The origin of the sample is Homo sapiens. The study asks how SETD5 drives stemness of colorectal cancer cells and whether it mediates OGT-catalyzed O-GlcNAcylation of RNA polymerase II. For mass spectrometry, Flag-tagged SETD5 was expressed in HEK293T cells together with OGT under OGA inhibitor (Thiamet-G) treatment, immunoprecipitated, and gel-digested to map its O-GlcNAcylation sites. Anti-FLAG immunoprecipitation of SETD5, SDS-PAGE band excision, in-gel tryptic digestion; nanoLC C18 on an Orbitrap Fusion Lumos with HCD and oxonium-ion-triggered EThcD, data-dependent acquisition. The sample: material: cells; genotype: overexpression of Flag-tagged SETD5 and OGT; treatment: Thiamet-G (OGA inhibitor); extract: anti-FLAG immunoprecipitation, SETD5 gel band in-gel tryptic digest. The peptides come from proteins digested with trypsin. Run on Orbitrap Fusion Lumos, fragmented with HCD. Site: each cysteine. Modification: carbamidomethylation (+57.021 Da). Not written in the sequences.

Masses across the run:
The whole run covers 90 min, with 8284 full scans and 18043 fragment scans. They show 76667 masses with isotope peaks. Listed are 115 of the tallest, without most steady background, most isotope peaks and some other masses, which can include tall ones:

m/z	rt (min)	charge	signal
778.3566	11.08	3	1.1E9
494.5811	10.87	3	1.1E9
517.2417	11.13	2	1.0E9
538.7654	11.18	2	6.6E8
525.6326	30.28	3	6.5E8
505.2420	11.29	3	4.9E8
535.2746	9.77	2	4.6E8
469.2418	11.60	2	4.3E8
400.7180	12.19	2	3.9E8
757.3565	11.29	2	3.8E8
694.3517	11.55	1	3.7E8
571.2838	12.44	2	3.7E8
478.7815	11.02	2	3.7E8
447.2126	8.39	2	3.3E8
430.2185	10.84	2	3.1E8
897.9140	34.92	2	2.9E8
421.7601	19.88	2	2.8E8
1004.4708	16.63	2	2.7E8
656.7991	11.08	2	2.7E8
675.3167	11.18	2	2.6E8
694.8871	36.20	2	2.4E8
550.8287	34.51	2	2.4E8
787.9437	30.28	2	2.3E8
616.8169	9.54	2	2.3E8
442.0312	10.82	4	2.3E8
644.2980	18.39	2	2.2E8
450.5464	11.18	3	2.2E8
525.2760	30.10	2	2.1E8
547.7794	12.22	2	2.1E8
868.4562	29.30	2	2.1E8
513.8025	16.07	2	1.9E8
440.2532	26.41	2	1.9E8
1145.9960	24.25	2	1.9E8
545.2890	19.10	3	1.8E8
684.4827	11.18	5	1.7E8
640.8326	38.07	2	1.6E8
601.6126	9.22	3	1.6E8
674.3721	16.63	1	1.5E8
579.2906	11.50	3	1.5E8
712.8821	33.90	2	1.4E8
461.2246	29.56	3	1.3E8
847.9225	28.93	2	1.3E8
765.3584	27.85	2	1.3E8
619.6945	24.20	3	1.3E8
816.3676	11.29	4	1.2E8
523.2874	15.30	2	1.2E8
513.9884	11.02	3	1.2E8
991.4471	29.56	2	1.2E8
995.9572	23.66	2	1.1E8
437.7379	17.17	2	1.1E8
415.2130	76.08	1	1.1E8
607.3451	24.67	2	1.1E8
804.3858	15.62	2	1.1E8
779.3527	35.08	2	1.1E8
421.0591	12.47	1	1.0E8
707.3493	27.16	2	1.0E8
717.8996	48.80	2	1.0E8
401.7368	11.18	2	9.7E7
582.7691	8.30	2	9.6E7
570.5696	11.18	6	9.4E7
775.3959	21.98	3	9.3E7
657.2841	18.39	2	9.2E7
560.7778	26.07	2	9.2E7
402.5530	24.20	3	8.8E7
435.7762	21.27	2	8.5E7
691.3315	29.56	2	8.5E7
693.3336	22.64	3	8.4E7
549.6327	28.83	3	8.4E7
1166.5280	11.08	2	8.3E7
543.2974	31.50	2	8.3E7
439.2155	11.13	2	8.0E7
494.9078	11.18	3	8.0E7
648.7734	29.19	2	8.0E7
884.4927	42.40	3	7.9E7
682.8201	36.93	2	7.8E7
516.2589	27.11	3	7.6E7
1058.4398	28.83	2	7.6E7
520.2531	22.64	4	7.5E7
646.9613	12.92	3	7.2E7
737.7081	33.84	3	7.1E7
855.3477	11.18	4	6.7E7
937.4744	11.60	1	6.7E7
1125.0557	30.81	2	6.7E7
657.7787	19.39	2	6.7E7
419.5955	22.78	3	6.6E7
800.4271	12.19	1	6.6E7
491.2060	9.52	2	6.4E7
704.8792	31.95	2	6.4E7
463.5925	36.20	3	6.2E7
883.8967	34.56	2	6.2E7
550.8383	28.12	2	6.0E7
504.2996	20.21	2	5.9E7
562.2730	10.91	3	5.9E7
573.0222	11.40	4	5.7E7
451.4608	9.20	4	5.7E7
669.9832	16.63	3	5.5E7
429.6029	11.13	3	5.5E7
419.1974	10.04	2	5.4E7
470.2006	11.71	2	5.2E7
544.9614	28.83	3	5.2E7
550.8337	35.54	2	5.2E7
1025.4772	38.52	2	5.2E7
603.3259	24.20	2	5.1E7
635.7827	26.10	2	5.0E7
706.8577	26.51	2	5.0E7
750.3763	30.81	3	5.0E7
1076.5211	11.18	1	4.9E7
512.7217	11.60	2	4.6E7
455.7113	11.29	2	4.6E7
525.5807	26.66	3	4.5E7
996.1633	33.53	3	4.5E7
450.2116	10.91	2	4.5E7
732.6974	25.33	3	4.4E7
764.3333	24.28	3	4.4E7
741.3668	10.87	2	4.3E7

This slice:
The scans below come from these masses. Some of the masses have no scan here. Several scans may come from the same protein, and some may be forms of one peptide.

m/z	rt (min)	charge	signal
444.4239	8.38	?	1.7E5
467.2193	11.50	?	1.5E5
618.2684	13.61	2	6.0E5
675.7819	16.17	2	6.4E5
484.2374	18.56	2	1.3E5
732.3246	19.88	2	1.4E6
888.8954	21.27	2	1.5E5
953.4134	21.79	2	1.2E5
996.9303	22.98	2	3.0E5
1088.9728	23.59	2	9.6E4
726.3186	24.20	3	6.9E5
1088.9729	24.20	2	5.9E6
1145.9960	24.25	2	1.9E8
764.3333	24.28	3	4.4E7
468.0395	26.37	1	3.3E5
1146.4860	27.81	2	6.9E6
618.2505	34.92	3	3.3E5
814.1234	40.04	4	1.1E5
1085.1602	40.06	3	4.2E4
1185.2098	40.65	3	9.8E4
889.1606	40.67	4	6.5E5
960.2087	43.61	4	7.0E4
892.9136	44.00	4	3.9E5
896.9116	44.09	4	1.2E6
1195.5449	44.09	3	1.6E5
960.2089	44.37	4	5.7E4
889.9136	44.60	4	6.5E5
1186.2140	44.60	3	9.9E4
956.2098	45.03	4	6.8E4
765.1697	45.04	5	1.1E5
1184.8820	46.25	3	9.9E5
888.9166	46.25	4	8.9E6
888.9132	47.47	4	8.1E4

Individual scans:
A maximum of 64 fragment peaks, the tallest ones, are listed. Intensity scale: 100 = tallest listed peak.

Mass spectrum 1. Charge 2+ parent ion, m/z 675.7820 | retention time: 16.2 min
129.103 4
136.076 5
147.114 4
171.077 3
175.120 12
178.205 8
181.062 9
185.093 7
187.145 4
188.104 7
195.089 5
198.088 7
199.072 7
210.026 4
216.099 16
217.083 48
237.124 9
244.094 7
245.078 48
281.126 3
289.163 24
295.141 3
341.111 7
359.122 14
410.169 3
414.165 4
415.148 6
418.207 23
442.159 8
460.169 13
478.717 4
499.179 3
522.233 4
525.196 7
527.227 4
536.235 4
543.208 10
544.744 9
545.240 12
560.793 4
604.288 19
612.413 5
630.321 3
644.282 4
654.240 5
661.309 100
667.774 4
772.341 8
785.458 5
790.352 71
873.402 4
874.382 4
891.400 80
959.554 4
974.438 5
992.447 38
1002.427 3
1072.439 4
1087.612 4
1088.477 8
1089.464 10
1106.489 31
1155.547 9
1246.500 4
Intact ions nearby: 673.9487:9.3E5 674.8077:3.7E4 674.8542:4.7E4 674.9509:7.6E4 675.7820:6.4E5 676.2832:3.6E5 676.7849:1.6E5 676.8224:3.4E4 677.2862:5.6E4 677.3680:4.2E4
Identified fragments:
mz,ion
175.12,y1 +R
289.16,y2 +N
418.21,y3 +E
604.29,y4 +W
661.31,y5 +G
790.35,y6 +E
891.40,y7 +T
992.45,y8 +T
1106.49,y9 +N
245.08,b2 +DE
359.12,b3 +N
460.17,b4 +T
644.28,y5-NH3
772.34,y6-H2O
874.38,y7-NH3
974.44,y8-H2O
1088.48,y9-H2O
1089.46,y9-NH3
544.74,y9-H2O²⁺
545.24,y9-NH3²⁺
341.11,b3-H2O
442.16,b4-H2O
543.21,b5-H2O
217.08,a2
188.10,int(NT-CO)
198.09,int(NT-H2O)
216.10,int(NT)
244.09,int(EN)
Match: DENTTEGWENR
Assignment confidence: 0.99
From: Histone-lysine N-methyltransferase SETD5 (SETD5, Q9C0A6)

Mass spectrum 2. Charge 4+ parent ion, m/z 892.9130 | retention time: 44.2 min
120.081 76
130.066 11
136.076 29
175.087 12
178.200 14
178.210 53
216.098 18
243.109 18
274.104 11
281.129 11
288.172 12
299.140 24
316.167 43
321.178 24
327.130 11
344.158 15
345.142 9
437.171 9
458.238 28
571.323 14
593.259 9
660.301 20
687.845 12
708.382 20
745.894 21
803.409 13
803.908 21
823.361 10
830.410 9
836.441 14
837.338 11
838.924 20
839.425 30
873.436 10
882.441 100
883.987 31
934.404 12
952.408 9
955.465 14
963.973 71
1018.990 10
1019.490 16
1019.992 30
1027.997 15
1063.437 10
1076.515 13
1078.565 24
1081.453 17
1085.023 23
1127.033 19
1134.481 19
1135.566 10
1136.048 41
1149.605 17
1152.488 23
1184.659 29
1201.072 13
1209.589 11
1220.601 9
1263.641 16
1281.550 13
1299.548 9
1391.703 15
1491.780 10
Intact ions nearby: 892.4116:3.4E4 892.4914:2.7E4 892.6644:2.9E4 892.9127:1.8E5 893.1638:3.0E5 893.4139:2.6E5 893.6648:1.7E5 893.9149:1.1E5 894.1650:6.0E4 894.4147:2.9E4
Identified fragments:
mz,ion
321.18,y3 +SSK
458.24,y4 +H
571.32,y5 +L
708.38,y6 +H
836.44,y7 +Q
1078.57,y9 +LE
1149.61,y10 +A
1263.64,y11 +N
1391.70,y12 +Q
745.89,y13²⁺ +V
803.41,y14²⁺ +D
838.92,y15²⁺ +A
882.44,y16²⁺ +S
963.97,y17²⁺ +Y
1028.00,y18²⁺ +Q
1085.02,y19²⁺ +N
316.17,b2 +LW[+15.9949]
660.30,b5 +TDQ
823.36,b6 +Y
952.41,b7 +E
1081.45,b8 +E
1152.49,b9 +A
1299.55,b10 +F
687.85,y12-NH3²⁺
830.41,y15-NH3²⁺
873.44,y16-H2O²⁺
955.47,y17-NH3²⁺
1018.99,y18-H2O²⁺
1019.49,y18-NH3²⁺
1076.52,y19-NH3²⁺
1127.03,y20-NH3²⁺
934.40,b7-H2O
1063.44,b8-H2O
1134.48,b9-H2O
1281.55,b10-H2O
288.17,a2
216.10,int(TN)
243.11,int(NQ)
274.10,int(SAD)
327.13,int(TDQ-H2O)
344.16,int(TNQ)
345.14,int(TDQ)
437.17,int(YSAD)
120.08,imm. F
136.08,imm. Y
803.91,y14²⁺ iso1
839.43,y15²⁺ iso1
1019.99,y18-NH3²⁺ iso1
Match: LW[+15.9949]TDQYEEAFTNQYSADVQNALEQHLHSSK
Assignment confidence: 0.75
Other candidates: something unlisted (0.25)
From: Histone-lysine N-methyltransferase SETD5 (SETD5, Q9C0A6), if the peptide is right

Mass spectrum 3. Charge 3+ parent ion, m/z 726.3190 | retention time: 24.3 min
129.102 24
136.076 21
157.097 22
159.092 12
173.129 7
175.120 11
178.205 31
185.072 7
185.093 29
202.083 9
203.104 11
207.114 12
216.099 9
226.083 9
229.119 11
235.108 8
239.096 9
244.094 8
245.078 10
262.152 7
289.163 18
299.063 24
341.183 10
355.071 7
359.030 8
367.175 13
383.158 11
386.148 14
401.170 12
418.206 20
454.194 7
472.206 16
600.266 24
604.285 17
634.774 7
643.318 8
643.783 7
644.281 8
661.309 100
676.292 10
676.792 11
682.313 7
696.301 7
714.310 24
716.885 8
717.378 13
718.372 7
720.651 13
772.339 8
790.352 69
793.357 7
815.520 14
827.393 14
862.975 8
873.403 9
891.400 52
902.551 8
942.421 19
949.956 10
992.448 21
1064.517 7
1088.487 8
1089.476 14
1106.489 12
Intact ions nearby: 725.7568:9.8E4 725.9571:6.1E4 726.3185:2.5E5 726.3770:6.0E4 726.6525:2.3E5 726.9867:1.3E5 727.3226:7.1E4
Against scan 1, this peptide measures about 826.39 Da heavier. Shared peaks include that scan's y2, y3, y4, y5, y6, y7, y8 and y9.
Identified fragments:
mz,ion
175.12,y1 +R
289.16,y2 +N
418.21,y3 +E
604.29,y4 +W
661.31,y5 +G
790.35,y6 +E
891.40,y7 +T
992.45,y8 +T
1106.49,y9 +N
185.09,b2 +SP
401.17,b4 +SE
472.21,b5 +A
600.27,b6 +Q
714.31,b7 +N
827.39,b8 +L
942.42,b9 +D
644.28,y5-NH3
772.34,y6-H2O
1088.49,y9-H2O
383.16,b4-H2O
454.19,b5-H2O
696.30,b7-H2O
157.10,a2
720.65,precursor-NH3³⁺
203.10,int(TT)
216.10,int(NT)
226.08,int(EN-H2O)
229.12,int(LD)
244.09,int(EN)
245.08,int(DE)
159.09,imm. W
Match: SPSEAQNLDENTTEGWENR
Assignment confidence: 0.99
From: Histone-lysine N-methyltransferase SETD5 (SETD5, Q9C0A6)

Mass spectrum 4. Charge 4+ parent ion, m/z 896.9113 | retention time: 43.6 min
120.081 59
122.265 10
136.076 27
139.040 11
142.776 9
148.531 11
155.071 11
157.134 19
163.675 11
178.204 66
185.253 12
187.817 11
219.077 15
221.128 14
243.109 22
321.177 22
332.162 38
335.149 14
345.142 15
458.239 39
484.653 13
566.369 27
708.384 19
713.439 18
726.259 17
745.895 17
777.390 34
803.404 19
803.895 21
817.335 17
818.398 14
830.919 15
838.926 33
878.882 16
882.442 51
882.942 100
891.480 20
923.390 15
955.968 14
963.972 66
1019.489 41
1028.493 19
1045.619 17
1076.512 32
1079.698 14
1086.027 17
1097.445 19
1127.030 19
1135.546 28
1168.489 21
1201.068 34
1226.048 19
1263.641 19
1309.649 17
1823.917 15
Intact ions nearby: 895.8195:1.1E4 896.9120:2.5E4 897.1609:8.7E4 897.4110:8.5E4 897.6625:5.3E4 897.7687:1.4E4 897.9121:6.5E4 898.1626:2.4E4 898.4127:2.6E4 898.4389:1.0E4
Identified fragments:
mz,ion
321.18,y3 +SSK
458.24,y4 +H
708.38,y6 +HL
1263.64,y11
745.90,y13²⁺ +VQ
803.40,y14²⁺ +D
838.93,y15²⁺ +A
882.44,y16²⁺ +S
963.97,y17²⁺ +Y
1135.55,y20²⁺ +TNQ
332.16,b2 +LW[+31.9898]
1097.45,b8
1168.49,b9 +A
1019.49,y18-NH3²⁺
1076.51,y19-NH3²⁺
1127.03,y20-NH3²⁺
243.11,int(NQ)
345.14,int(TDQ)
120.08,imm. F
136.08,imm. Y
882.94,y16²⁺ iso1
Match: LW[+31.9898]TDQYEEAFTNQYSADVQNALEQHLHSSK
Assignment confidence: 0.40
Other candidates: something unlisted (0.60)
From: Histone-lysine N-methyltransferase SETD5 (SETD5, Q9C0A6), if the peptide is right

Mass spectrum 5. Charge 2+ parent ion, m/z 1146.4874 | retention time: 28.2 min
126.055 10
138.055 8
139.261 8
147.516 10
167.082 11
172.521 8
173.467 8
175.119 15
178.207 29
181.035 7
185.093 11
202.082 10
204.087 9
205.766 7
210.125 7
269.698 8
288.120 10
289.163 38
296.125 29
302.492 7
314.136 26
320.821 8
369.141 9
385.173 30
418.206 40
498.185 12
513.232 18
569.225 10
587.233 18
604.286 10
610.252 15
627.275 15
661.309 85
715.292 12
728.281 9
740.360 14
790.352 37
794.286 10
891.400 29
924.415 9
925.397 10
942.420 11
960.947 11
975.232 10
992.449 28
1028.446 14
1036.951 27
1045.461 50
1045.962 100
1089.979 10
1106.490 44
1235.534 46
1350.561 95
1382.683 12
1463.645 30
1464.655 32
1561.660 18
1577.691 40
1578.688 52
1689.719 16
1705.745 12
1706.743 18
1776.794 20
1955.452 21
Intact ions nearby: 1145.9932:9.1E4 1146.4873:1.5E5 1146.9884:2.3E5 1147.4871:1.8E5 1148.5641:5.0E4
Compared with scan 3, the neutral mass is about 115.03 Da heavier. Recurring here: scan 3's y2, y3, y4, y5, y6, y7, y8 and y9. Moved by the same mass: that scan's b5 to 587.23 (b6 here), b6 to 715.29 (b7 here), b8 to 942.42 (b9 here).
Identified fragments:
mz,ion
175.12,y1 +R
289.16,y2 +N
418.21,y3 +E
604.29,y4 +W
661.31,y5 +G
790.35,y6 +E
891.40,y7 +T
992.45,y8 +T
1106.49,y9 +N
1235.53,y10 +E
1350.56,y11 +D
1463.65,y12 +L
1577.69,y13 +N
1705.75,y14 +Q
1776.79,y15 +A
1045.46,y18²⁺ +PSE
587.23,b6
715.29,b7 +Q
942.42,b9 +NL
1036.95,y18-NH3²⁺
369.14,b4-H2O
498.19,b5-H2O
569.23,b6-H2O
924.42,b9-H2O
925.40,b9-NH3
167.08,int(SP-H2O)
185.09,int(SP)
288.12,int(SEA)
296.13,int(PSE-H2O)
314.14,int(PSE)
385.17,int(PSEA)
513.23,int(PSEAQ)
627.28,int(PSEAQN)
1045.96,y18²⁺ iso1
1464.66,y12 iso1
1578.69,y13 iso1
1706.74,y14 iso1
Match: N[+0.9840]SPSEAQNLDENTTEGWENR
Assignment confidence: 0.95
From: Histone-lysine N-methyltransferase SETD5 (SETD5, Q9C0A6)

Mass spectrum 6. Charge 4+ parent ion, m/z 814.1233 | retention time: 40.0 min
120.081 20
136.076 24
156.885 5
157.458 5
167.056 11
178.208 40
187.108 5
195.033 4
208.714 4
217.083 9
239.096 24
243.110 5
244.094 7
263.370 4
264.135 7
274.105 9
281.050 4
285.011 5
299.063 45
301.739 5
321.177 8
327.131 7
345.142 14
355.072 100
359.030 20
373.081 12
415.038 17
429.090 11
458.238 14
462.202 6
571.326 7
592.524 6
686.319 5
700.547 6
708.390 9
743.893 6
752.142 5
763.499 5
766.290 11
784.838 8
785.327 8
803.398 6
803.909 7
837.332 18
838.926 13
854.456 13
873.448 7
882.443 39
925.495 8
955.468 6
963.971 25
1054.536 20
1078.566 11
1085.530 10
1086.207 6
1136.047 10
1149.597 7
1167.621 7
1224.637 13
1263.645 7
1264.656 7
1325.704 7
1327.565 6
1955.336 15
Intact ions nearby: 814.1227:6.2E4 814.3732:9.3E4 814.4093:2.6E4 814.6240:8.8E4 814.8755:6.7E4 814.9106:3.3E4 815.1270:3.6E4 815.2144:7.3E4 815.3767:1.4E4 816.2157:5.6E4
Identified fragments:
mz,ion
321.18,y3 +SSK
458.24,y4 +H
571.33,y5 +L
708.39,y6 +H
1078.57,y9 +LEQ
1149.60,y10 +A
1263.65,y11 +N
803.40,y14²⁺ +DVQ
838.93,y15²⁺ +A
882.44,y16²⁺ +S
963.97,y17²⁺ +Y
217.08,b2 +TD
345.14,b3 +Q
766.29,b6 +YEE
837.33,b7 +A
1327.57,b11
873.45,y16-H2O²⁺
955.47,y17-NH3²⁺
327.13,b3-H2O
274.11,int(SAD)
120.08,imm. F
136.08,imm. Y
1264.66,y11 iso1
Match: TDQYEEAFTNQYSADVQNALEQHLHSSK
Assignment confidence: 0.99
From: Histone-lysine N-methyltransferase SETD5 (SETD5, Q9C0A6)

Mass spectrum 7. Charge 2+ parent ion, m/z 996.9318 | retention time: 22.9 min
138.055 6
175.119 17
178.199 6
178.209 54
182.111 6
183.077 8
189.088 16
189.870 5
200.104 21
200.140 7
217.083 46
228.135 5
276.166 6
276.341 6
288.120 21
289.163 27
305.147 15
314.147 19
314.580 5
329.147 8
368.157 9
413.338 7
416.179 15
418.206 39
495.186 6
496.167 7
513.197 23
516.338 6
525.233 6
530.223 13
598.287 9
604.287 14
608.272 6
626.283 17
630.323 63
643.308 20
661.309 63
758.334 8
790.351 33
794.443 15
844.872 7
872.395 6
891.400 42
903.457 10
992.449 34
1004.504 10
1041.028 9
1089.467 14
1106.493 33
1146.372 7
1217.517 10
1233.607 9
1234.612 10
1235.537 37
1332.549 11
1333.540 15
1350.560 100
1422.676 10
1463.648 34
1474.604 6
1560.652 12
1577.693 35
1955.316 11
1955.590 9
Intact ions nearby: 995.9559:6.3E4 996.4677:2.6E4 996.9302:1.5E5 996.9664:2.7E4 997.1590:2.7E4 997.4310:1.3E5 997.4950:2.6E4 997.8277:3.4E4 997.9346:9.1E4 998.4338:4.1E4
Against scan 3, this peptide measures about 184.09 Da lighter. Shared peaks include scan 3's y2, y3, y4, y5, y6, y7, y8 and y9. Shifted by that mass: scan 3's b4 to 217.08 (b2 here), b5 to 288.12 (b3 here), b6 to 416.18 (b4 here), b7 to 530.22 (b5 here), b8 to 643.31 (b6 here).
Identified fragments:
mz,ion
175.12,y1 +R
289.16,y2 +N
418.21,y3 +E
604.29,y4 +W
661.31,y5 +G
790.35,y6 +E
891.40,y7 +T
992.45,y8 +T
1106.49,y9 +N
1235.54,y10 +E
1350.56,y11 +D
1463.65,y12 +L
1577.69,y13 +N
217.08,b2 +SE
288.12,b3 +A
416.18,b4 +Q
530.22,b5 +N
643.31,b6 +L
758.33,b7 +D
1089.47,y9-NH3
1217.52,y10-H2O
1333.54,y11-NH3
1560.65,y13-NH3
844.87,y14-NH3²⁺
513.20,b5-NH3
626.28,b6-NH3
189.09,a2
200.10,int(AQ)
200.14,int(NL-CO)
228.14,int(NL)
314.15,int(AQN)
329.15,int(EAQ)
Match: SEAQNLDENTTEGWENR
Assignment confidence: 0.99
From: Histone-lysine N-methyltransferase SETD5 (SETD5, Q9C0A6)

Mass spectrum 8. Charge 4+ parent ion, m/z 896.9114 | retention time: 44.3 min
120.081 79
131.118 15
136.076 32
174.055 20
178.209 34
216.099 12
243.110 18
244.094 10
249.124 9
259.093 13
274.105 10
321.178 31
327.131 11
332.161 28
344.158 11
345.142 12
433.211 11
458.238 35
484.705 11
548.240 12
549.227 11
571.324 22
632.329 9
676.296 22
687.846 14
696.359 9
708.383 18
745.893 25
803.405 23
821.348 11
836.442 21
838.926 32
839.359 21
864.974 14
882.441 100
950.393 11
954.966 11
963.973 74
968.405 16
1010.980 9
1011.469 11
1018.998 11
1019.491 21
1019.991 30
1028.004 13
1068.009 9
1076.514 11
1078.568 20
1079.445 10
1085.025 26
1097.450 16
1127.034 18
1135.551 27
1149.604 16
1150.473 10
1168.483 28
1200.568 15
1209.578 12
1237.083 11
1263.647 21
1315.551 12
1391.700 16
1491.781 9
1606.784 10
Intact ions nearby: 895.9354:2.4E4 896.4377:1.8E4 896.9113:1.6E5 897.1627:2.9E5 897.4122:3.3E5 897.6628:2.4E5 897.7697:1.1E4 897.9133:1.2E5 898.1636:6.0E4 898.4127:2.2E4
Relative to scan 6, this peptide measures about 331.15 Da heavier. Recurring here: that scan's y6, y9, y10, y11, y14²⁺, y15²⁺, y16²⁺ and y17²⁺. Shifted by that mass: that scan's b2 to 548.24 (b4 here), b3 to 676.30 (b5 here), b6 to 1097.45 (b8 here), b7 to 1168.48 (b9 here).
Identified fragments:
mz,ion
321.18,y3 +SSK
458.24,y4 +H
571.32,y5 +L
708.38,y6 +H
836.44,y7 +Q
1078.57,y9 +LE
1149.60,y10 +A
1263.65,y11 +N
632.33,y11²⁺
1391.70,y12 +Q
696.36,y12²⁺
745.89,y13²⁺ +V
803.41,y14²⁺ +D
838.93,y15²⁺ +A
882.44,y16²⁺ +S
963.97,y17²⁺ +Y
1028.00,y18²⁺ +Q
1085.03,y19²⁺ +N
1135.55,y20²⁺ +T
332.16,b2 +LW[+31.9898]
433.21,b3 +T
548.24,b4 +D
676.30,b5 +Q
839.36,b6 +Y
968.41,b7 +E
1097.45,b8 +E
1168.48,b9 +A
1315.55,b10 +F
687.85,y12-NH3²⁺
954.97,y17-H2O²⁺
1019.00,y18-H2O²⁺
1019.49,y18-NH3²⁺
1076.51,y19-NH3²⁺
1127.03,y20-NH3²⁺
1200.57,y21-NH3²⁺
821.35,b6-H2O
950.39,b7-H2O
1079.45,b8-H2O
1150.47,b9-H2O
216.10,int(TN)
243.11,int(NQ)
244.09,int(DQ)
249.12,int(FT)
259.09,int(EE)
274.11,int(SAD)
327.13,int(TDQ-H2O)
344.16,int(TNQ)
345.14,int(TDQ)
120.08,imm. F
136.08,imm. Y
1019.99,y18-NH3²⁺ iso1
Match: LW[+31.9898]TDQYEEAFTNQYSADVQNALEQHLHSSK
Assignment confidence: 0.90
From: Histone-lysine N-methyltransferase SETD5 (SETD5, Q9C0A6)

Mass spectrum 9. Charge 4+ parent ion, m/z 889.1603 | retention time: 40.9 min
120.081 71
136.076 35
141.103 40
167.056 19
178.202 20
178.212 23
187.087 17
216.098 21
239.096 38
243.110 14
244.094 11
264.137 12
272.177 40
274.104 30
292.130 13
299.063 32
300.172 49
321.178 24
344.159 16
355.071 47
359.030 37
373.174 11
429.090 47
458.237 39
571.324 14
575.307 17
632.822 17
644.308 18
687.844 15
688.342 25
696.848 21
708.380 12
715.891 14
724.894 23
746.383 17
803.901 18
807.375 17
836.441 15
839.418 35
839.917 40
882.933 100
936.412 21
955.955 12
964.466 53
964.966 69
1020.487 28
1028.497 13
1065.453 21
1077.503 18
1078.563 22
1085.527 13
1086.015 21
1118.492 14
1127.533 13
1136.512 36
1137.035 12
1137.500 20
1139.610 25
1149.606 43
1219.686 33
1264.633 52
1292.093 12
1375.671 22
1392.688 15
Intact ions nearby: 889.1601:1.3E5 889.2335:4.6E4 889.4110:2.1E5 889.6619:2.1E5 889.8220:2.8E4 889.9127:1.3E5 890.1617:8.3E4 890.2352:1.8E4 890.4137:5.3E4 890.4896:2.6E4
Relative to scan 8, this peptide measures about 31.00 Da lighter. The peaks in common include that scan's y3, y4, y5, y6, y7, y9 and y10.
Identified fragments:
mz,ion
321.18,y3 +SSK
458.24,y4 +H
571.32,y5 +L
708.38,y6 +H
836.44,y7 +Q
1078.56,y9 +LE
1149.61,y10 +A
575.31,y10²⁺
1264.63,y11 +N[+0.9840]
632.82,y11²⁺
1392.69,y12 +Q
696.85,y12²⁺
746.38,y13²⁺ +V
803.90,y14²⁺ +D
839.42,y15²⁺ +A
882.93,y16²⁺ +S
964.47,y17²⁺ +Y
1028.50,y18²⁺ +Q
1085.53,y19²⁺ +N
300.17,b2 +LW
644.31,b5 +TDQ
807.38,b6 +Y
936.41,b7 +E
1065.45,b8 +E
1136.51,b29³⁺
1375.67,y12-NH3
687.84,y12-H2O²⁺
688.34,y12-NH3²⁺
955.96,y17-NH3²⁺
1127.53,y20-NH3²⁺
1118.49,b9-H2O
272.18,a2
216.10,int(TN)
243.11,int(NQ)
244.09,int(DQ)
264.14,int(QY-CO)
274.10,int(SAD)
292.13,int(QY)
344.16,int(TNQ)
373.17,int(SADV)
120.08,imm. F
136.08,imm. Y
839.92,y15²⁺ iso1
964.97,y17²⁺ iso1
Match: LWTDQYEEAFTNQYSADVQN[+0.9840]ALEQHLHSSK
Assignment confidence: 0.99
From: Histone-lysine N-methyltransferase SETD5 (SETD5, Q9C0A6)

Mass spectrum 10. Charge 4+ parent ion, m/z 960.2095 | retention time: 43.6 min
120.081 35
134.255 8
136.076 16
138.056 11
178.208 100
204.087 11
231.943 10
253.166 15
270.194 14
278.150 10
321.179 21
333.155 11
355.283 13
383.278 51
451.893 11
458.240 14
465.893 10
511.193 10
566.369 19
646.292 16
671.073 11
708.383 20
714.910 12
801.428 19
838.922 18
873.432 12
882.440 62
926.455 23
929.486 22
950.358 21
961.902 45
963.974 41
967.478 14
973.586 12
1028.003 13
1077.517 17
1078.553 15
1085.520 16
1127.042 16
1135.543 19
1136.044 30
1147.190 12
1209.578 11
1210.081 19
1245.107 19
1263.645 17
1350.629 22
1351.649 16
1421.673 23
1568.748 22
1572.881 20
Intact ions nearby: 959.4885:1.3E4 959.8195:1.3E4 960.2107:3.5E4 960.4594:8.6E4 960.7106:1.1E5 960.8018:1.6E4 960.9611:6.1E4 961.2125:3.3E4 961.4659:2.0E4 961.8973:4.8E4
Relative to scan 6, this peptide measures about 584.34 Da heavier. Recurring here: that scan's y3, y4, y6, y9, y11, y15²⁺, y16²⁺ and y17²⁺. Moved by the same mass: scan 6's b2 to 801.43 (b6 here), b3 to 929.49 (b7 here), b6 to 1350.63 (b10 here), b7 to 1421.67 (b11 here).
Identified fragments:
mz,ion
321.18,y3 +SSK
458.24,y4 +H
708.38,y6 +HL
1078.55,y9 +LEQ
1263.65,y11 +NA
838.92,y15²⁺
882.44,y16²⁺ +S
963.97,y17²⁺ +Y
1028.00,y18²⁺ +Q
1135.54,y20²⁺ +TN
270.19,b2 +IR
383.28,b3 +L
801.43,b6 +W[+15.9949]TD
929.49,b7 +Q
1350.63,b10 +YEE
1421.67,b11 +A
1568.75,b12 +F
873.43,y16-H2O²⁺
1127.04,y20-NH3²⁺
253.17,b2-NH3
355.28,a3
120.08,imm. F
136.08,imm. Y
1136.04,y20²⁺ iso1
Match: IRLW[+15.9949]TDQYEEAFTNQYSADVQNALEQHLHSSK
Assignment confidence: 0.70
Other candidates: something unlisted (0.30)
From: Histone-lysine N-methyltransferase SETD5 (SETD5, Q9C0A6), if the peptide is right

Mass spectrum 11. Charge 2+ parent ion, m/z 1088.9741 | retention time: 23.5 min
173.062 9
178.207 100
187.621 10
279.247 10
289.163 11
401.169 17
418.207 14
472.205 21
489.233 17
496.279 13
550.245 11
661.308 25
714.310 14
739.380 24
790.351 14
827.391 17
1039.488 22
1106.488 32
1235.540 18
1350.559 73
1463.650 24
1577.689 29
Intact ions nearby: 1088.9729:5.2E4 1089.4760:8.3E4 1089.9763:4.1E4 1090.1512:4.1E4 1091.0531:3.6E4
The same neutral mass as scan 3, in a different charge state. The peaks in common include scan 3's b5, b7, b8, y2, y3, y5, y6 and y9.
Identified fragments:
mz,ion
289.16,y2 +NR
418.21,y3 +E
661.31,y5 +GW
790.35,y6 +E
1106.49,y9 +NTT
1235.54,y10 +E
1350.56,y11 +D
1463.65,y12 +L
1577.69,y13 +N
401.17,b4
472.21,b5 +A
714.31,b7 +QN
827.39,b8 +L
Match: SPSEAQNLDENTTEGWENR
Assignment confidence: 0.99
From: Histone-lysine N-methyltransferase SETD5 (SETD5, Q9C0A6)

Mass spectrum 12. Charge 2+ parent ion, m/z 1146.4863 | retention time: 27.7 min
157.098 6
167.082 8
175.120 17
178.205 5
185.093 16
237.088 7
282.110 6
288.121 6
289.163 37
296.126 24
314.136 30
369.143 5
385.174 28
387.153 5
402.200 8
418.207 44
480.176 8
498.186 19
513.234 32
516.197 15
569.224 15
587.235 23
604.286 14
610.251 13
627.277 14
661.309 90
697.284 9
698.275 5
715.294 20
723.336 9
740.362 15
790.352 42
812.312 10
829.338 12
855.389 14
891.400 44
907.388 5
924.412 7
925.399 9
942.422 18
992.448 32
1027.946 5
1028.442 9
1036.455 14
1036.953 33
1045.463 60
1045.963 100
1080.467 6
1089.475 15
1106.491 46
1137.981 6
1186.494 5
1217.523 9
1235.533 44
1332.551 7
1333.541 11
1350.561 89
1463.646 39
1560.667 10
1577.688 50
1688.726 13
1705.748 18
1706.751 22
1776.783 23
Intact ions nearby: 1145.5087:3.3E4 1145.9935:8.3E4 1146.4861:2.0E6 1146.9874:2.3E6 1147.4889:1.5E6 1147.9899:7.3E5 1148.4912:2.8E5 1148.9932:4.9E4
The same precursor as scan 5. Shared peaks include that scan's y9, y10, y11, y12, y13, y14, y15 and y18²⁺.
Identified fragments:
mz,ion
175.12,y1 +R
289.16,y2 +N
418.21,y3 +E
604.29,y4 +W
661.31,y5 +G
790.35,y6 +E
891.40,y7 +T
992.45,y8 +T
1106.49,y9 +N
1235.53,y10 +E
1350.56,y11 +D
1463.65,y12 +L
1577.69,y13 +N
1705.75,y14 +Q
1776.78,y15 +A
1045.46,y18²⁺ +PSE
387.15,b4
516.20,b5 +E
587.24,b6 +A
715.29,b7 +Q
829.34,b8 +N
942.42,b9 +L
1186.49,b11 +DE
1089.48,y9-NH3
1217.52,y10-H2O
1332.55,y11-H2O
1333.54,y11-NH3
1560.67,y13-NH3
1688.73,y14-NH3
1036.46,y18-H2O²⁺
1036.95,y18-NH3²⁺
1080.47,y19-NH3²⁺
282.11,b3-H2O
369.14,b4-H2O
498.19,b5-H2O
569.22,b6-H2O
697.28,b7-H2O
812.31,b8-NH3
924.41,b9-H2O
925.40,b9-NH3
1137.98,precursor-NH3²⁺
157.10,int(SP-CO)
167.08,int(SP-H2O)
185.09,int(SP)
288.12,int(SEA)
296.13,int(PSE-H2O)
314.14,int(PSE)
385.17,int(PSEA)
513.23,int(PSEAQ)
627.28,int(PSEAQN)
1045.96,y18²⁺ iso1
1706.75,y14 iso1
Match: N[+0.9840]SPSEAQNLDENTTEGWENR
Assignment confidence: 0.99
From: Histone-lysine N-methyltransferase SETD5 (SETD5, Q9C0A6)

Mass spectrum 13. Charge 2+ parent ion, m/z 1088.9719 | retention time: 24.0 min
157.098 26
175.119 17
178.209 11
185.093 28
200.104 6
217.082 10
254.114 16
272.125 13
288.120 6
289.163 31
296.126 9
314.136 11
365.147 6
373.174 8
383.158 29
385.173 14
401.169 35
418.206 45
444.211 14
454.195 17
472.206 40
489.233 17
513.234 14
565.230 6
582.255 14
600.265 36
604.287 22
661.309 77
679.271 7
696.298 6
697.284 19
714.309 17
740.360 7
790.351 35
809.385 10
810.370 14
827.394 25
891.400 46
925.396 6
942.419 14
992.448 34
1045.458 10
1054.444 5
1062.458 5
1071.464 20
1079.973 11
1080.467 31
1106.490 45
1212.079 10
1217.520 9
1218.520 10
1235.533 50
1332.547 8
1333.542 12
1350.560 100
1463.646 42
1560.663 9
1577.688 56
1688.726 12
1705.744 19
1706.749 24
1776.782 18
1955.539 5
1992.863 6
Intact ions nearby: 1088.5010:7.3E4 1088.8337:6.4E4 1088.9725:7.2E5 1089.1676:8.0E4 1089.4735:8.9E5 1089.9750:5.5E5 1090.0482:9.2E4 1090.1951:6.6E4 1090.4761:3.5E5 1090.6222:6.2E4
Same precursor as scan 11 and at about the same time. The peaks in common include scan 11's y3, y5, y6, y9, y10, y11, y12 and y13.
Identified fragments:
mz,ion
175.12,y1 +R
289.16,y2 +N
418.21,y3 +E
604.29,y4 +W
661.31,y5 +G
790.35,y6 +E
891.40,y7 +T
992.45,y8 +T
1106.49,y9 +N
1235.53,y10 +E
1350.56,y11 +D
1463.65,y12 +L
1577.69,y13 +N
1705.74,y14 +Q
1776.78,y15 +A
1992.86,y17 +SE
1045.46,y18²⁺ +P
185.09,b2 +SP
272.13,b3 +S
401.17,b4 +E
472.21,b5 +A
600.27,b6 +Q
714.31,b7 +N
827.39,b8 +L
942.42,b9 +D
1071.46,b10 +E
1217.52,y10-H2O
1332.55,y11-H2O
1333.54,y11-NH3
1560.66,y13-NH3
1688.73,y14-NH3
254.11,b3-H2O
383.16,b4-H2O
454.20,b5-H2O
582.26,b6-H2O
696.30,b7-H2O
697.28,b7-NH3
809.39,b8-H2O
810.37,b8-NH3
925.40,b9-NH3
1054.44,b10-NH3
157.10,a2
373.17,a4
444.21,a5
1079.97,precursor-H2O²⁺
1080.47,precursor-NH3²⁺
200.10,int(AQ)
217.08,int(SE)
288.12,int(SEA)
296.13,int(PSE-H2O)
314.14,int(PSE)
385.17,int(PSEA)
513.23,int(PSEAQ)
1218.52,y10-H2O iso1
1706.75,y14 iso1
Match: SPSEAQNLDENTTEGWENR
Assignment confidence: 0.99
From: Histone-lysine N-methyltransferase SETD5 (SETD5, Q9C0A6)

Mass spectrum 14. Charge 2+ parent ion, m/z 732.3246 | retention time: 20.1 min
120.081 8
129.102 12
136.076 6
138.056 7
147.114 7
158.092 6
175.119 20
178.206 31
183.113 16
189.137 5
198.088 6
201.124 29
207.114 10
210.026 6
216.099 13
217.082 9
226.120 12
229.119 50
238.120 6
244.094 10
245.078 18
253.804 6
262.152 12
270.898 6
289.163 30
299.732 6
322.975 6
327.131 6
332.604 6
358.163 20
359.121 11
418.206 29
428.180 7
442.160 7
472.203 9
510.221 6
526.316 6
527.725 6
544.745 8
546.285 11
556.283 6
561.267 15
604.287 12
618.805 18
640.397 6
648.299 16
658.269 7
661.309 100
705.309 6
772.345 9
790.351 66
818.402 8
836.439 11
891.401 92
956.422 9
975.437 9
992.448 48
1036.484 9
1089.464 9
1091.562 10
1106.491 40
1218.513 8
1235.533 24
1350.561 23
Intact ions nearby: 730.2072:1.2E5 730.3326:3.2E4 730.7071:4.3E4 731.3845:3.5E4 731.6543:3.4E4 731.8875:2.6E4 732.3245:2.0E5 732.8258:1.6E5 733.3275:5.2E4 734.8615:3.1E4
Relative to scan 1, the neutral mass is about 113.09 Da heavier. Shared peaks include scan 1's y2, y3, y4, y5, y6, y7, y8 and y9. Moved by the same mass: that scan's b2 to 358.16 (b3 here), b3 to 472.20 (b4 here).
Identified fragments:
mz,ion
175.12,y1 +R
289.16,y2 +N
418.21,y3 +E
604.29,y4 +W
661.31,y5 +G
790.35,y6 +E
891.40,y7 +T
992.45,y8 +T
1106.49,y9 +N
1235.53,y10 +E
1350.56,y11 +D
229.12,b2 +LD
358.16,b3 +E
472.20,b4 +N
158.09,y1-NH3
772.35,y6-H2O
1089.46,y9-NH3
544.75,y9-H2O²⁺
1218.51,y10-NH3
201.12,a2
198.09,int(NT-H2O)
216.10,int(NT)
217.08,int(DE-CO)
244.09,int(EN)
245.08,int(DE)
359.12,int(DEN)
Match: LDENTTEGWENR
Assignment confidence: 0.99
From: Histone-lysine N-methyltransferase SETD5 (SETD5, Q9C0A6)

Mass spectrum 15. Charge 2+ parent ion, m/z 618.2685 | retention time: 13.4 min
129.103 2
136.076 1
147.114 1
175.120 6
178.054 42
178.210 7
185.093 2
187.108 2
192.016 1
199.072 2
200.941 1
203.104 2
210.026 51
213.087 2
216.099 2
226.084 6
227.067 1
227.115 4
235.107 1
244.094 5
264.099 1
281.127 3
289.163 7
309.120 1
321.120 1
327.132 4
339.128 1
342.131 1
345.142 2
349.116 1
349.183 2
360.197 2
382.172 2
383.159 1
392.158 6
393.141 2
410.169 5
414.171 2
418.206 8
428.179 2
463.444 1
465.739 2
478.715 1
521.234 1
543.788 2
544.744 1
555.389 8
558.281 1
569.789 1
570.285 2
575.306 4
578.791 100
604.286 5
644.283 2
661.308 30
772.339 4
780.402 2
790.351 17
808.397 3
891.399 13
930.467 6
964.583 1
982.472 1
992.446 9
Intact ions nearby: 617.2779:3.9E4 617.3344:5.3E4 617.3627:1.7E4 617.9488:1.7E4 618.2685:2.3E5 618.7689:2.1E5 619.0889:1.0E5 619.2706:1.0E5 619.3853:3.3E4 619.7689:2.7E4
Relative to scan 1, this peptide measures about 115.03 Da lighter. Recurring here: scan 1's y1, y2, y3, y4, y5, y6, y7 and y8. Shifted by that mass: scan 1's b3 to 244.09 (b2 here), b4 to 345.14 (b3 here).
Identified fragments:
mz,ion
175.12,y1 +R
289.16,y2 +N
418.21,y3 +E
604.29,y4 +W
661.31,y5 +G
790.35,y6 +E
891.40,y7 +T
992.45,y8 +T
244.09,b2 +EN
345.14,b3 +T
644.28,y5-NH3
772.34,y6-H2O
544.74,y9-H2O²⁺
226.08,b2-H2O
227.07,b2-NH3
327.13,b3-H2O
428.18,b4-H2O
216.10,a2
Match: ENTTEGWENR
Assignment confidence: 0.99
From: Histone-lysine N-methyltransferase SETD5 (SETD5, Q9C0A6)

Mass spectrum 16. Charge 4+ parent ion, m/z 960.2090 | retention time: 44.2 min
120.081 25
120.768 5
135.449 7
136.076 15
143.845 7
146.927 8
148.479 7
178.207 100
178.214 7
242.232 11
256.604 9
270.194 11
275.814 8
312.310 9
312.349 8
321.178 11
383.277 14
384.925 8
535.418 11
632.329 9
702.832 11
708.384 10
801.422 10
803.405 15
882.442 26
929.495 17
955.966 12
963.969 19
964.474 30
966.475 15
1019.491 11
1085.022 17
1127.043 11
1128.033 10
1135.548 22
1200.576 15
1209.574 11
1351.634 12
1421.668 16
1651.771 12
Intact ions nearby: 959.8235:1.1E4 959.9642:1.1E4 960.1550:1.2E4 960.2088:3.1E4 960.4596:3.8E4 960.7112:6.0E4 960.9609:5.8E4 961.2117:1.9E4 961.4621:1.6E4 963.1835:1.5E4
Identified fragments:
mz,ion
321.18,y3 +SSK
708.38,y6 +HLH
632.33,y11²⁺
803.41,y14²⁺ +DVQ
882.44,y16²⁺ +SA
963.97,y17²⁺ +Y
1085.02,y19²⁺ +NQ
1135.55,y20²⁺ +T
270.19,b2 +IR
383.28,b3 +L
801.42,b6 +W[+15.9949]TD
929.50,b7 +Q
1421.67,b11
1019.49,y18-NH3²⁺
1127.04,y20-NH3²⁺
1200.58,y21-NH3²⁺
702.83,b11-NH3²⁺
1651.77,b13-H2O
955.97,precursor-NH3⁴⁺
120.08,imm. F
136.08,imm. Y
964.47,y17²⁺ iso1
Match: IRLW[+15.9949]TDQYEEAFTNQYSADVQNALEQHLHSSK
Assignment confidence: 0.40
Other candidates: something unlisted (0.60)
From: Histone-lysine N-methyltransferase SETD5 (SETD5, Q9C0A6), if the peptide is right

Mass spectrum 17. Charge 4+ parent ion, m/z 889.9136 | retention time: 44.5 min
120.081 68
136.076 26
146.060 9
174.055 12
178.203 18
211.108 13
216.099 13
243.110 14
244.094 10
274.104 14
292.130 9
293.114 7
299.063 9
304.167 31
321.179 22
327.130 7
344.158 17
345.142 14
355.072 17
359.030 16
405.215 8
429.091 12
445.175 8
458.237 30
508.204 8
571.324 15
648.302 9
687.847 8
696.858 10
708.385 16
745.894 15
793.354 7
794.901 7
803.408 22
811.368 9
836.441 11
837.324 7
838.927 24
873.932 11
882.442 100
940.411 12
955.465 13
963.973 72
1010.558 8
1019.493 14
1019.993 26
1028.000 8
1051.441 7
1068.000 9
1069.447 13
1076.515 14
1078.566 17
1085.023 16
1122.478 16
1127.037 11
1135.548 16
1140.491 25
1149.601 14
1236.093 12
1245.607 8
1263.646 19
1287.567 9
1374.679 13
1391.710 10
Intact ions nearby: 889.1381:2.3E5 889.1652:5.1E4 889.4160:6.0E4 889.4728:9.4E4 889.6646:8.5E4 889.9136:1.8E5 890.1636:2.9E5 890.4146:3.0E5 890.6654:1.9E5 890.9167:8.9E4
Against scan 9, this peptide measures about 3.01 Da heavier. Recurring here: scan 9's y3, y4, y5, y6, y7, y9 and y10.
Identified fragments:
mz,ion
321.18,y3 +SSK
458.24,y4 +H
571.32,y5 +L
708.39,y6 +H
836.44,y7 +Q
1078.57,y9 +LE
1149.60,y10 +A
1263.65,y11 +N
1391.71,y12 +Q
745.89,y13²⁺ +V
803.41,y14²⁺ +D
838.93,y15²⁺ +A
882.44,y16²⁺ +S
963.97,y17²⁺ +Y
1028.00,y18²⁺ +Q
1085.02,y19²⁺ +N
1135.55,y20²⁺ +T
304.17,b2 +LW[+3.9949]
405.22,b3 +T
648.30,b5 +DQ
811.37,b6 +Y
940.41,b7 +E
1069.45,b8 +E
1140.49,b9 +A
1287.57,b10 +F
1374.68,y12-NH3
687.85,y12-NH3²⁺
794.90,y14-NH3²⁺
873.93,y16-NH3²⁺
955.47,y17-NH3²⁺
1019.49,y18-NH3²⁺
1076.52,y19-NH3²⁺
1127.04,y20-NH3²⁺
1236.09,y22-NH3²⁺
793.35,b6-H2O
1051.44,b8-H2O
1122.48,b9-H2O
216.10,int(TN)
243.11,int(NQ)
244.09,int(DQ)
274.10,int(SAD)
292.13,int(W[+3.9949]T)
293.11,int(YE)
327.13,int(TDQ-H2O)
344.16,int(TNQ)
345.14,int(TDQ)
508.20,int(TDQY)
120.08,imm. F
136.08,imm. Y
1019.99,y18-NH3²⁺ iso1
Match: LW[+3.9949]TDQYEEAFTNQYSADVQNALEQHLHSSK
Assignment confidence: 0.90
From: Histone-lysine N-methyltransferase SETD5 (SETD5, Q9C0A6)

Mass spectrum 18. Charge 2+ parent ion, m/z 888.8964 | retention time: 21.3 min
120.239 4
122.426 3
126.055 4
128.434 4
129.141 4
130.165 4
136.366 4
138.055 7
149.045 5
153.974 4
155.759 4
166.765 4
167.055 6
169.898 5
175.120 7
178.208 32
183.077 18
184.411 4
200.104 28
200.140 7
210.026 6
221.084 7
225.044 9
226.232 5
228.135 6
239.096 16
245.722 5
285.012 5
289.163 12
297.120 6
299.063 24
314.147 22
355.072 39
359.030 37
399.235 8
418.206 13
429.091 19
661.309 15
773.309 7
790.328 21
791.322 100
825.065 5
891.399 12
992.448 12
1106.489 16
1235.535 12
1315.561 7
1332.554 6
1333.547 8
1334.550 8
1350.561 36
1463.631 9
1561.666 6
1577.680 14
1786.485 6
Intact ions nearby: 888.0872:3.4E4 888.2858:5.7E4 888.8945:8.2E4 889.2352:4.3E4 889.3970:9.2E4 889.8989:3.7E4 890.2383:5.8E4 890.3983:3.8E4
Compared with scan 7, the neutral mass is about 216.07 Da lighter. The peaks in common include scan 7's y3, y5, y7, y8, y9, y10, y11 and y13. Shifted by that mass: that scan's b4 to 200.10 (b2 here), b5 to 314.15 (b3 here).
Identified fragments:
mz,ion
175.12,y1 +R
289.16,y2 +N
418.21,y3 +E
661.31,y5 +GW
891.40,y7 +TE
992.45,y8 +T
1106.49,y9 +N
1235.54,y10 +E
1350.56,y11 +D
1577.68,y13 +NL
200.10,b2 +AQ
314.15,b3 +N
1332.55,y11-H2O
183.08,b2-NH3
297.12,b3-NH3
1333.55,y11-H2O iso1
1334.55,y11-H2O iso2
Match: AQNLDENTTEGWENR
Assignment confidence: 0.99
From: Histone-lysine N-methyltransferase SETD5 (SETD5, Q9C0A6)

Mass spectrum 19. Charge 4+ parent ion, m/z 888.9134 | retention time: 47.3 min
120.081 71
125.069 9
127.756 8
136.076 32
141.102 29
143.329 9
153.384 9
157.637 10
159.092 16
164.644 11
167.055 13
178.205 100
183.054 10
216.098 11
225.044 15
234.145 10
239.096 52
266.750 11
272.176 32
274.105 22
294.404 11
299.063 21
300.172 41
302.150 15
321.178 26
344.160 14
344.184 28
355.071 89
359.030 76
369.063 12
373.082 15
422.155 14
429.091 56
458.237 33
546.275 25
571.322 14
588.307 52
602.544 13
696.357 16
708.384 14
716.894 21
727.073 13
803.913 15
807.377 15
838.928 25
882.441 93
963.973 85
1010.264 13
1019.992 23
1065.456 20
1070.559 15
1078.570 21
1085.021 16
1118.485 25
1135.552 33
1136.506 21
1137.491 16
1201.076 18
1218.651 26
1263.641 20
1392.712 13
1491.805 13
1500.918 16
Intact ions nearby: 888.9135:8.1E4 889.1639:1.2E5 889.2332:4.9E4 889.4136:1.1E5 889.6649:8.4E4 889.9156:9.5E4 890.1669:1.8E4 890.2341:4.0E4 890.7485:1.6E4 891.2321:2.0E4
Against scan 9, this peptide measures about 0.99 Da lighter. Shared peaks include that scan's b2, b6, b8, y3, y4, y5, y6 and y9. Shifted by that mass, divided by the ion's charge: that scan's y11 to 1263.64, y12²⁺ to 696.36, y15²⁺ to 838.93, y16²⁺ to 882.44, y17²⁺ to 963.97.
Identified fragments:
mz,ion
234.15,y2 +SK
321.18,y3 +S
458.24,y4 +H
571.32,y5 +L
708.38,y6 +H
1078.57,y9 +LEQ
1263.64,y11 +NA
696.36,y12²⁺ +Q
838.93,y15²⁺ +ADV
882.44,y16²⁺ +S
963.97,y17²⁺ +Y
1085.02,y19²⁺ +NQ
1135.55,y20²⁺ +T
300.17,b2 +LW
807.38,b6
1065.46,b8 +EE
1136.51,b9 +A
1118.49,b9-H2O
272.18,a2
216.10,int(TN)
274.11,int(SAD)
344.16,int(TNQ)
422.16,int(YEE)
120.08,imm. F
136.08,imm. Y
159.09,imm. W
Match: LWTDQYEEAFTNQYSADVQNALEQHLHSSK
Assignment confidence: 0.99
From: Histone-lysine N-methyltransferase SETD5 (SETD5, Q9C0A6)

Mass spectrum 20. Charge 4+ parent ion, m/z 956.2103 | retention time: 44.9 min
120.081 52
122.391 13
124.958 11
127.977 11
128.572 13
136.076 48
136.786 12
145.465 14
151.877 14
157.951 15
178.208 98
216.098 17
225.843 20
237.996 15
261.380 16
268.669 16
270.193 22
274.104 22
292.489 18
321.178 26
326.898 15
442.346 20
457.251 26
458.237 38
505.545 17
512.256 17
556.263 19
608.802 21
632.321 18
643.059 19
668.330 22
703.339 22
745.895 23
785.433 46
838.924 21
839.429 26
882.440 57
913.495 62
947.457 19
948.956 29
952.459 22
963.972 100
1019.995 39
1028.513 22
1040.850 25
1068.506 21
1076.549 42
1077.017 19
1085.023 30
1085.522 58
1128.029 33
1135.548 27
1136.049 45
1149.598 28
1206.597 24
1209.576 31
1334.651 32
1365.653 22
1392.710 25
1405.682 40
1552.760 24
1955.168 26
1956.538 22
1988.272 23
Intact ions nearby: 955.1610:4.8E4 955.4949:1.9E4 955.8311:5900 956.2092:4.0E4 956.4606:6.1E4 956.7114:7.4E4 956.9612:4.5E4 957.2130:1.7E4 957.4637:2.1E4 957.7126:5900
Against scan 19, this peptide measures about 269.19 Da heavier. The peaks in common include scan 19's y3, y4, y15²⁺, y16²⁺, y17²⁺, y19²⁺ and y20²⁺. Moved by the same mass: that scan's b6 to 1076.55 (b8 here), b8 to 1334.65 (b10 here), b9 to 1405.68 (b11 here).
Identified fragments:
mz,ion
321.18,y3 +SSK
458.24,y4 +H
1149.60,y10
632.32,y11²⁺ +N
745.90,y13²⁺ +VQ
838.92,y15²⁺ +AD
882.44,y16²⁺ +S
963.97,y17²⁺ +Y
1085.02,y19²⁺ +NQ
1135.55,y20²⁺ +T
270.19,b2 +IR
785.43,b6
913.50,b7 +Q
457.25,b7²⁺
1076.55,b8 +Y
1334.65,b10 +EE
1405.68,b11 +A
703.34,b11²⁺
1552.76,b12 +F
216.10,int(TN)
274.10,int(SAD)
120.08,imm. F
136.08,imm. Y
839.43,y15²⁺ iso1
1085.52,y19²⁺ iso1
1136.05,y20²⁺ iso1
Match: IRLWTDQYEEAFTNQYSADVQNALEQHLHSSK
Assignment confidence: 0.99
From: Histone-lysine N-methyltransferase SETD5 (SETD5, Q9C0A6)

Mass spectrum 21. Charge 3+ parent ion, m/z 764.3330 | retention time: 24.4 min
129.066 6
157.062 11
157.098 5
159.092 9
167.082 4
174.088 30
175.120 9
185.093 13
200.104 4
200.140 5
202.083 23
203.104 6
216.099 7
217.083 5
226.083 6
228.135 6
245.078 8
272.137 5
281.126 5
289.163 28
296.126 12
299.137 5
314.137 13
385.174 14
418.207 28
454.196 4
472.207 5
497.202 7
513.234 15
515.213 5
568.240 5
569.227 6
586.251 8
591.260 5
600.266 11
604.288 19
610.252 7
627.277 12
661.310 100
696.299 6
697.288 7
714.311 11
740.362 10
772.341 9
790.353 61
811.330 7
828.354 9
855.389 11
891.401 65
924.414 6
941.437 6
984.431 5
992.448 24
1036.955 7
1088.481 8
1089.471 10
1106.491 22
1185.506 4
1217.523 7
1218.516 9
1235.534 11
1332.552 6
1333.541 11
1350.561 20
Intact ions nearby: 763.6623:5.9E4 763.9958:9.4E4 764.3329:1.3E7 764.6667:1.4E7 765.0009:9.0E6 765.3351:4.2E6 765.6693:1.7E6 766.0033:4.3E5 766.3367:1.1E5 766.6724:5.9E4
Compared with scan 12, the neutral mass is about 0.98 Da lighter. Recurring here: that scan's y4, y5, y6, y7, y8, y9, y10 and y11. Shifted by that mass: scan 12's b5 to 515.21, b6 to 586.25, b7 to 714.31, b8 to 828.35, b9 to 941.44.
Identified fragments:
mz,ion
175.12,y1 +R
289.16,y2 +N
418.21,y3 +E
604.29,y4 +W
661.31,y5 +G
790.35,y6 +E
891.40,y7 +T
992.45,y8 +T
1106.49,y9 +N
1235.53,y10 +E
1350.56,y11 +D
202.08,b2 +NS
299.14,b3 +P
515.21,b5 +SE
586.25,b6 +A
714.31,b7 +Q
828.35,b8 +N
941.44,b9 +L
1185.51,b11 +DE
272.14,y2-NH3
772.34,y6-H2O
1088.48,y9-H2O
1089.47,y9-NH3
1217.52,y10-H2O
1218.52,y10-NH3
1332.55,y11-H2O
1333.54,y11-NH3
1036.96,y18-NH3²⁺
281.13,b3-H2O
497.20,b5-H2O
568.24,b6-H2O
569.23,b6-NH3
696.30,b7-H2O
697.29,b7-NH3
811.33,b8-NH3
924.41,b9-NH3
174.09,a2
157.10,int(SP-CO)
167.08,int(SP-H2O)
185.09,int(SP)
200.10,int(AQ)
200.14,int(NL-CO)
203.10,int(TT)
216.10,int(NT)
217.08,int(SE)
228.14,int(NL)
245.08,int(DE)
296.13,int(PSE-H2O)
314.14,int(PSE)
385.17,int(PSEA)
472.21,int(NLDE)
513.23,int(PSEAQ)
627.28,int(PSEAQN)
159.09,imm. W
Match: NSPSEAQNLDENTTEGWENR
Assignment confidence: 0.99
From: Histone-lysine N-methyltransferase SETD5 (SETD5, Q9C0A6)

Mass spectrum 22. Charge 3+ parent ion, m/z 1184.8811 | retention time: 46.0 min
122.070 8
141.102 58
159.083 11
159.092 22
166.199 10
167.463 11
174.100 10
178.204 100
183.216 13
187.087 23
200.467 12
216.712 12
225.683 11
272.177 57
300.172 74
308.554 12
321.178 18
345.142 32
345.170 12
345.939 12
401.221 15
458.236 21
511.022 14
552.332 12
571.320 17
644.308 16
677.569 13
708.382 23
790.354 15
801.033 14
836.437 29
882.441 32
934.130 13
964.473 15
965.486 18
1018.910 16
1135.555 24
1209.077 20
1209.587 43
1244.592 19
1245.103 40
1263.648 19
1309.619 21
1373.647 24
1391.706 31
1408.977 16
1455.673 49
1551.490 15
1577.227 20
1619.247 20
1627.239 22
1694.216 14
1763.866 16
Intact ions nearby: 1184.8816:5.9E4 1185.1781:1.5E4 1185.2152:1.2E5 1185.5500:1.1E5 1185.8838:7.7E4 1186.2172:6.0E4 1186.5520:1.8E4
The same neutral mass as scan 19, at another charge. Shared peaks include scan 19's b2, y3, y4, y5, y6, y11, y16²⁺ and y20²⁺.
Identified fragments:
mz,ion
321.18,y3 +SSK
458.24,y4 +H
571.32,y5 +L
708.38,y6 +H
836.44,y7 +Q
965.49,y8 +E
1263.65,y11 +NAL
1391.71,y12 +Q
1763.87,y16
882.44,y16²⁺
1135.56,y20²⁺
1209.08,y21²⁺ +F
1244.59,y22²⁺ +A
1373.65,y24²⁺ +EE
1627.24,y28²⁺
300.17,b2 +LW
401.22,b3 +T
644.31,b5 +DQ
790.35,b6-NH3
272.18,a2
345.14,int(TDQ)
159.09,imm. W
1209.59,y21²⁺ iso1
1245.10,y22²⁺ iso1
Match: LWTDQYEEAFTNQYSADVQNALEQHLHSSK
Assignment confidence: 0.99
From: Histone-lysine N-methyltransferase SETD5 (SETD5, Q9C0A6)

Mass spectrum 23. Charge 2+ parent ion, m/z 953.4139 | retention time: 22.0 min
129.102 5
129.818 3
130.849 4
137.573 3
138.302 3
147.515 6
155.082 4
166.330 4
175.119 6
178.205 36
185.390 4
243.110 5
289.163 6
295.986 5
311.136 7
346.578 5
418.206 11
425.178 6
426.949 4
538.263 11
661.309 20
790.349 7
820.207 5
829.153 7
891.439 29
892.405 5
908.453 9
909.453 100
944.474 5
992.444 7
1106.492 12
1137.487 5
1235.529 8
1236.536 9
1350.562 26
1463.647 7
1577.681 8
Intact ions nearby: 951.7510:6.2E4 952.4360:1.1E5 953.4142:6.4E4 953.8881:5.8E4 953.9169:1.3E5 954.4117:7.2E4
Relative to scan 7, this peptide measures about 87.04 Da lighter. The peaks in common include that scan's y5, y6, y8, y9, y10, y11, y12 and y13.
Identified fragments:
mz,ion
175.12,y1 +R
289.16,y2 +N
418.21,y3 +E
661.31,y5 +GW
790.35,y6 +E
992.44,y8 +TT
1106.49,y9 +N
1235.53,y10 +E
1350.56,y11 +D
1463.65,y12 +L
1577.68,y13 +N
311.14,b3-H2O
425.18,b4-H2O
538.26,b5-H2O
1236.54,y10 iso1
Match: EAQNLDENTTEGWENR
Assignment confidence: 0.99
From: Histone-lysine N-methyltransferase SETD5 (SETD5, Q9C0A6)

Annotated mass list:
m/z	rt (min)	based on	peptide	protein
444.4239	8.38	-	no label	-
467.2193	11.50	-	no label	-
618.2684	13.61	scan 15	ENTTEGWENR	SETD5
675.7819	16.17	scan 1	DENTTEGWENR	SETD5
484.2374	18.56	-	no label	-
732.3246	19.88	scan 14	LDENTTEGWENR	SETD5
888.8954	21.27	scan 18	AQNLDENTTEGWENR	SETD5
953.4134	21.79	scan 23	EAQNLDENTTEGWENR	SETD5
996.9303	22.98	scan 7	SEAQNLDENTTEGWENR	SETD5
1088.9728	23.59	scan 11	SPSEAQNLDENTTEGWENR	SETD5
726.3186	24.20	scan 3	SPSEAQNLDENTTEGWENR	SETD5
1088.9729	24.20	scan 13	SPSEAQNLDENTTEGWENR	SETD5
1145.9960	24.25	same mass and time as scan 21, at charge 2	NSPSEAQNLDENTTEGWENR	SETD5
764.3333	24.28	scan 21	NSPSEAQNLDENTTEGWENR	SETD5
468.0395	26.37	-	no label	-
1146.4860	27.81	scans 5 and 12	N[+0.9840]SPSEAQNLDENTTEGWENR	SETD5
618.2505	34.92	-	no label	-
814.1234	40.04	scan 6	TDQYEEAFTNQYSADVQNALEQHLHSSK	SETD5
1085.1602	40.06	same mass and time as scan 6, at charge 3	TDQYEEAFTNQYSADVQNALEQHLHSSK	SETD5
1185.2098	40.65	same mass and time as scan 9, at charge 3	LWTDQYEEAFTNQYSADVQN[+0.9840]ALEQHLHSSK	SETD5
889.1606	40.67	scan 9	LWTDQYEEAFTNQYSADVQN[+0.9840]ALEQHLHSSK	SETD5
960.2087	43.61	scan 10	IRLW[+15.9949]TDQYEEAFTNQYSADVQNALEQHLHSSK (uncertain)	SETD5, if the peptide is right
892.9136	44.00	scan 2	LW[+15.9949]TDQYEEAFTNQYSADVQNALEQHLHSSK (uncertain)	SETD5, if the peptide is right
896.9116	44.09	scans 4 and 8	LW[+31.9898]TDQYEEAFTNQYSADVQNALEQHLHSSK	SETD5
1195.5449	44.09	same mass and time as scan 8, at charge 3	LW[+31.9898]TDQYEEAFTNQYSADVQNALEQHLHSSK	SETD5
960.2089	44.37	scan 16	IRLW[+15.9949]TDQYEEAFTNQYSADVQNALEQHLHSSK (only a guess)	SETD5, if the peptide is right
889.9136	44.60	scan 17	LW[+3.9949]TDQYEEAFTNQYSADVQNALEQHLHSSK	SETD5
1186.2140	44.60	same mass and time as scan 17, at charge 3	LW[+3.9949]TDQYEEAFTNQYSADVQNALEQHLHSSK	SETD5
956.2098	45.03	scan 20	IRLWTDQYEEAFTNQYSADVQNALEQHLHSSK	SETD5
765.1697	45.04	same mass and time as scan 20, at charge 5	IRLWTDQYEEAFTNQYSADVQNALEQHLHSSK	SETD5
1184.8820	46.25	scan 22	LWTDQYEEAFTNQYSADVQNALEQHLHSSK	SETD5
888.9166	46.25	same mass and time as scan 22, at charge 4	LWTDQYEEAFTNQYSADVQNALEQHLHSSK	SETD5
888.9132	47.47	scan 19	LWTDQYEEAFTNQYSADVQNALEQHLHSSK	SETD5

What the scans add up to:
- Scans 1, 3, 5, 6, 7, 8, 9, 11, 12, 13, 14, 15, 17, 18, 19, 20, 21, 22 and 23: 11 peptides of Histone-lysine N-methyltransferase SETD5 (SETD5, Q9C0A6). These scans cover residues 190-241 of its 1442 residues. Scans 2, 4, 10 and 16 may belong here too.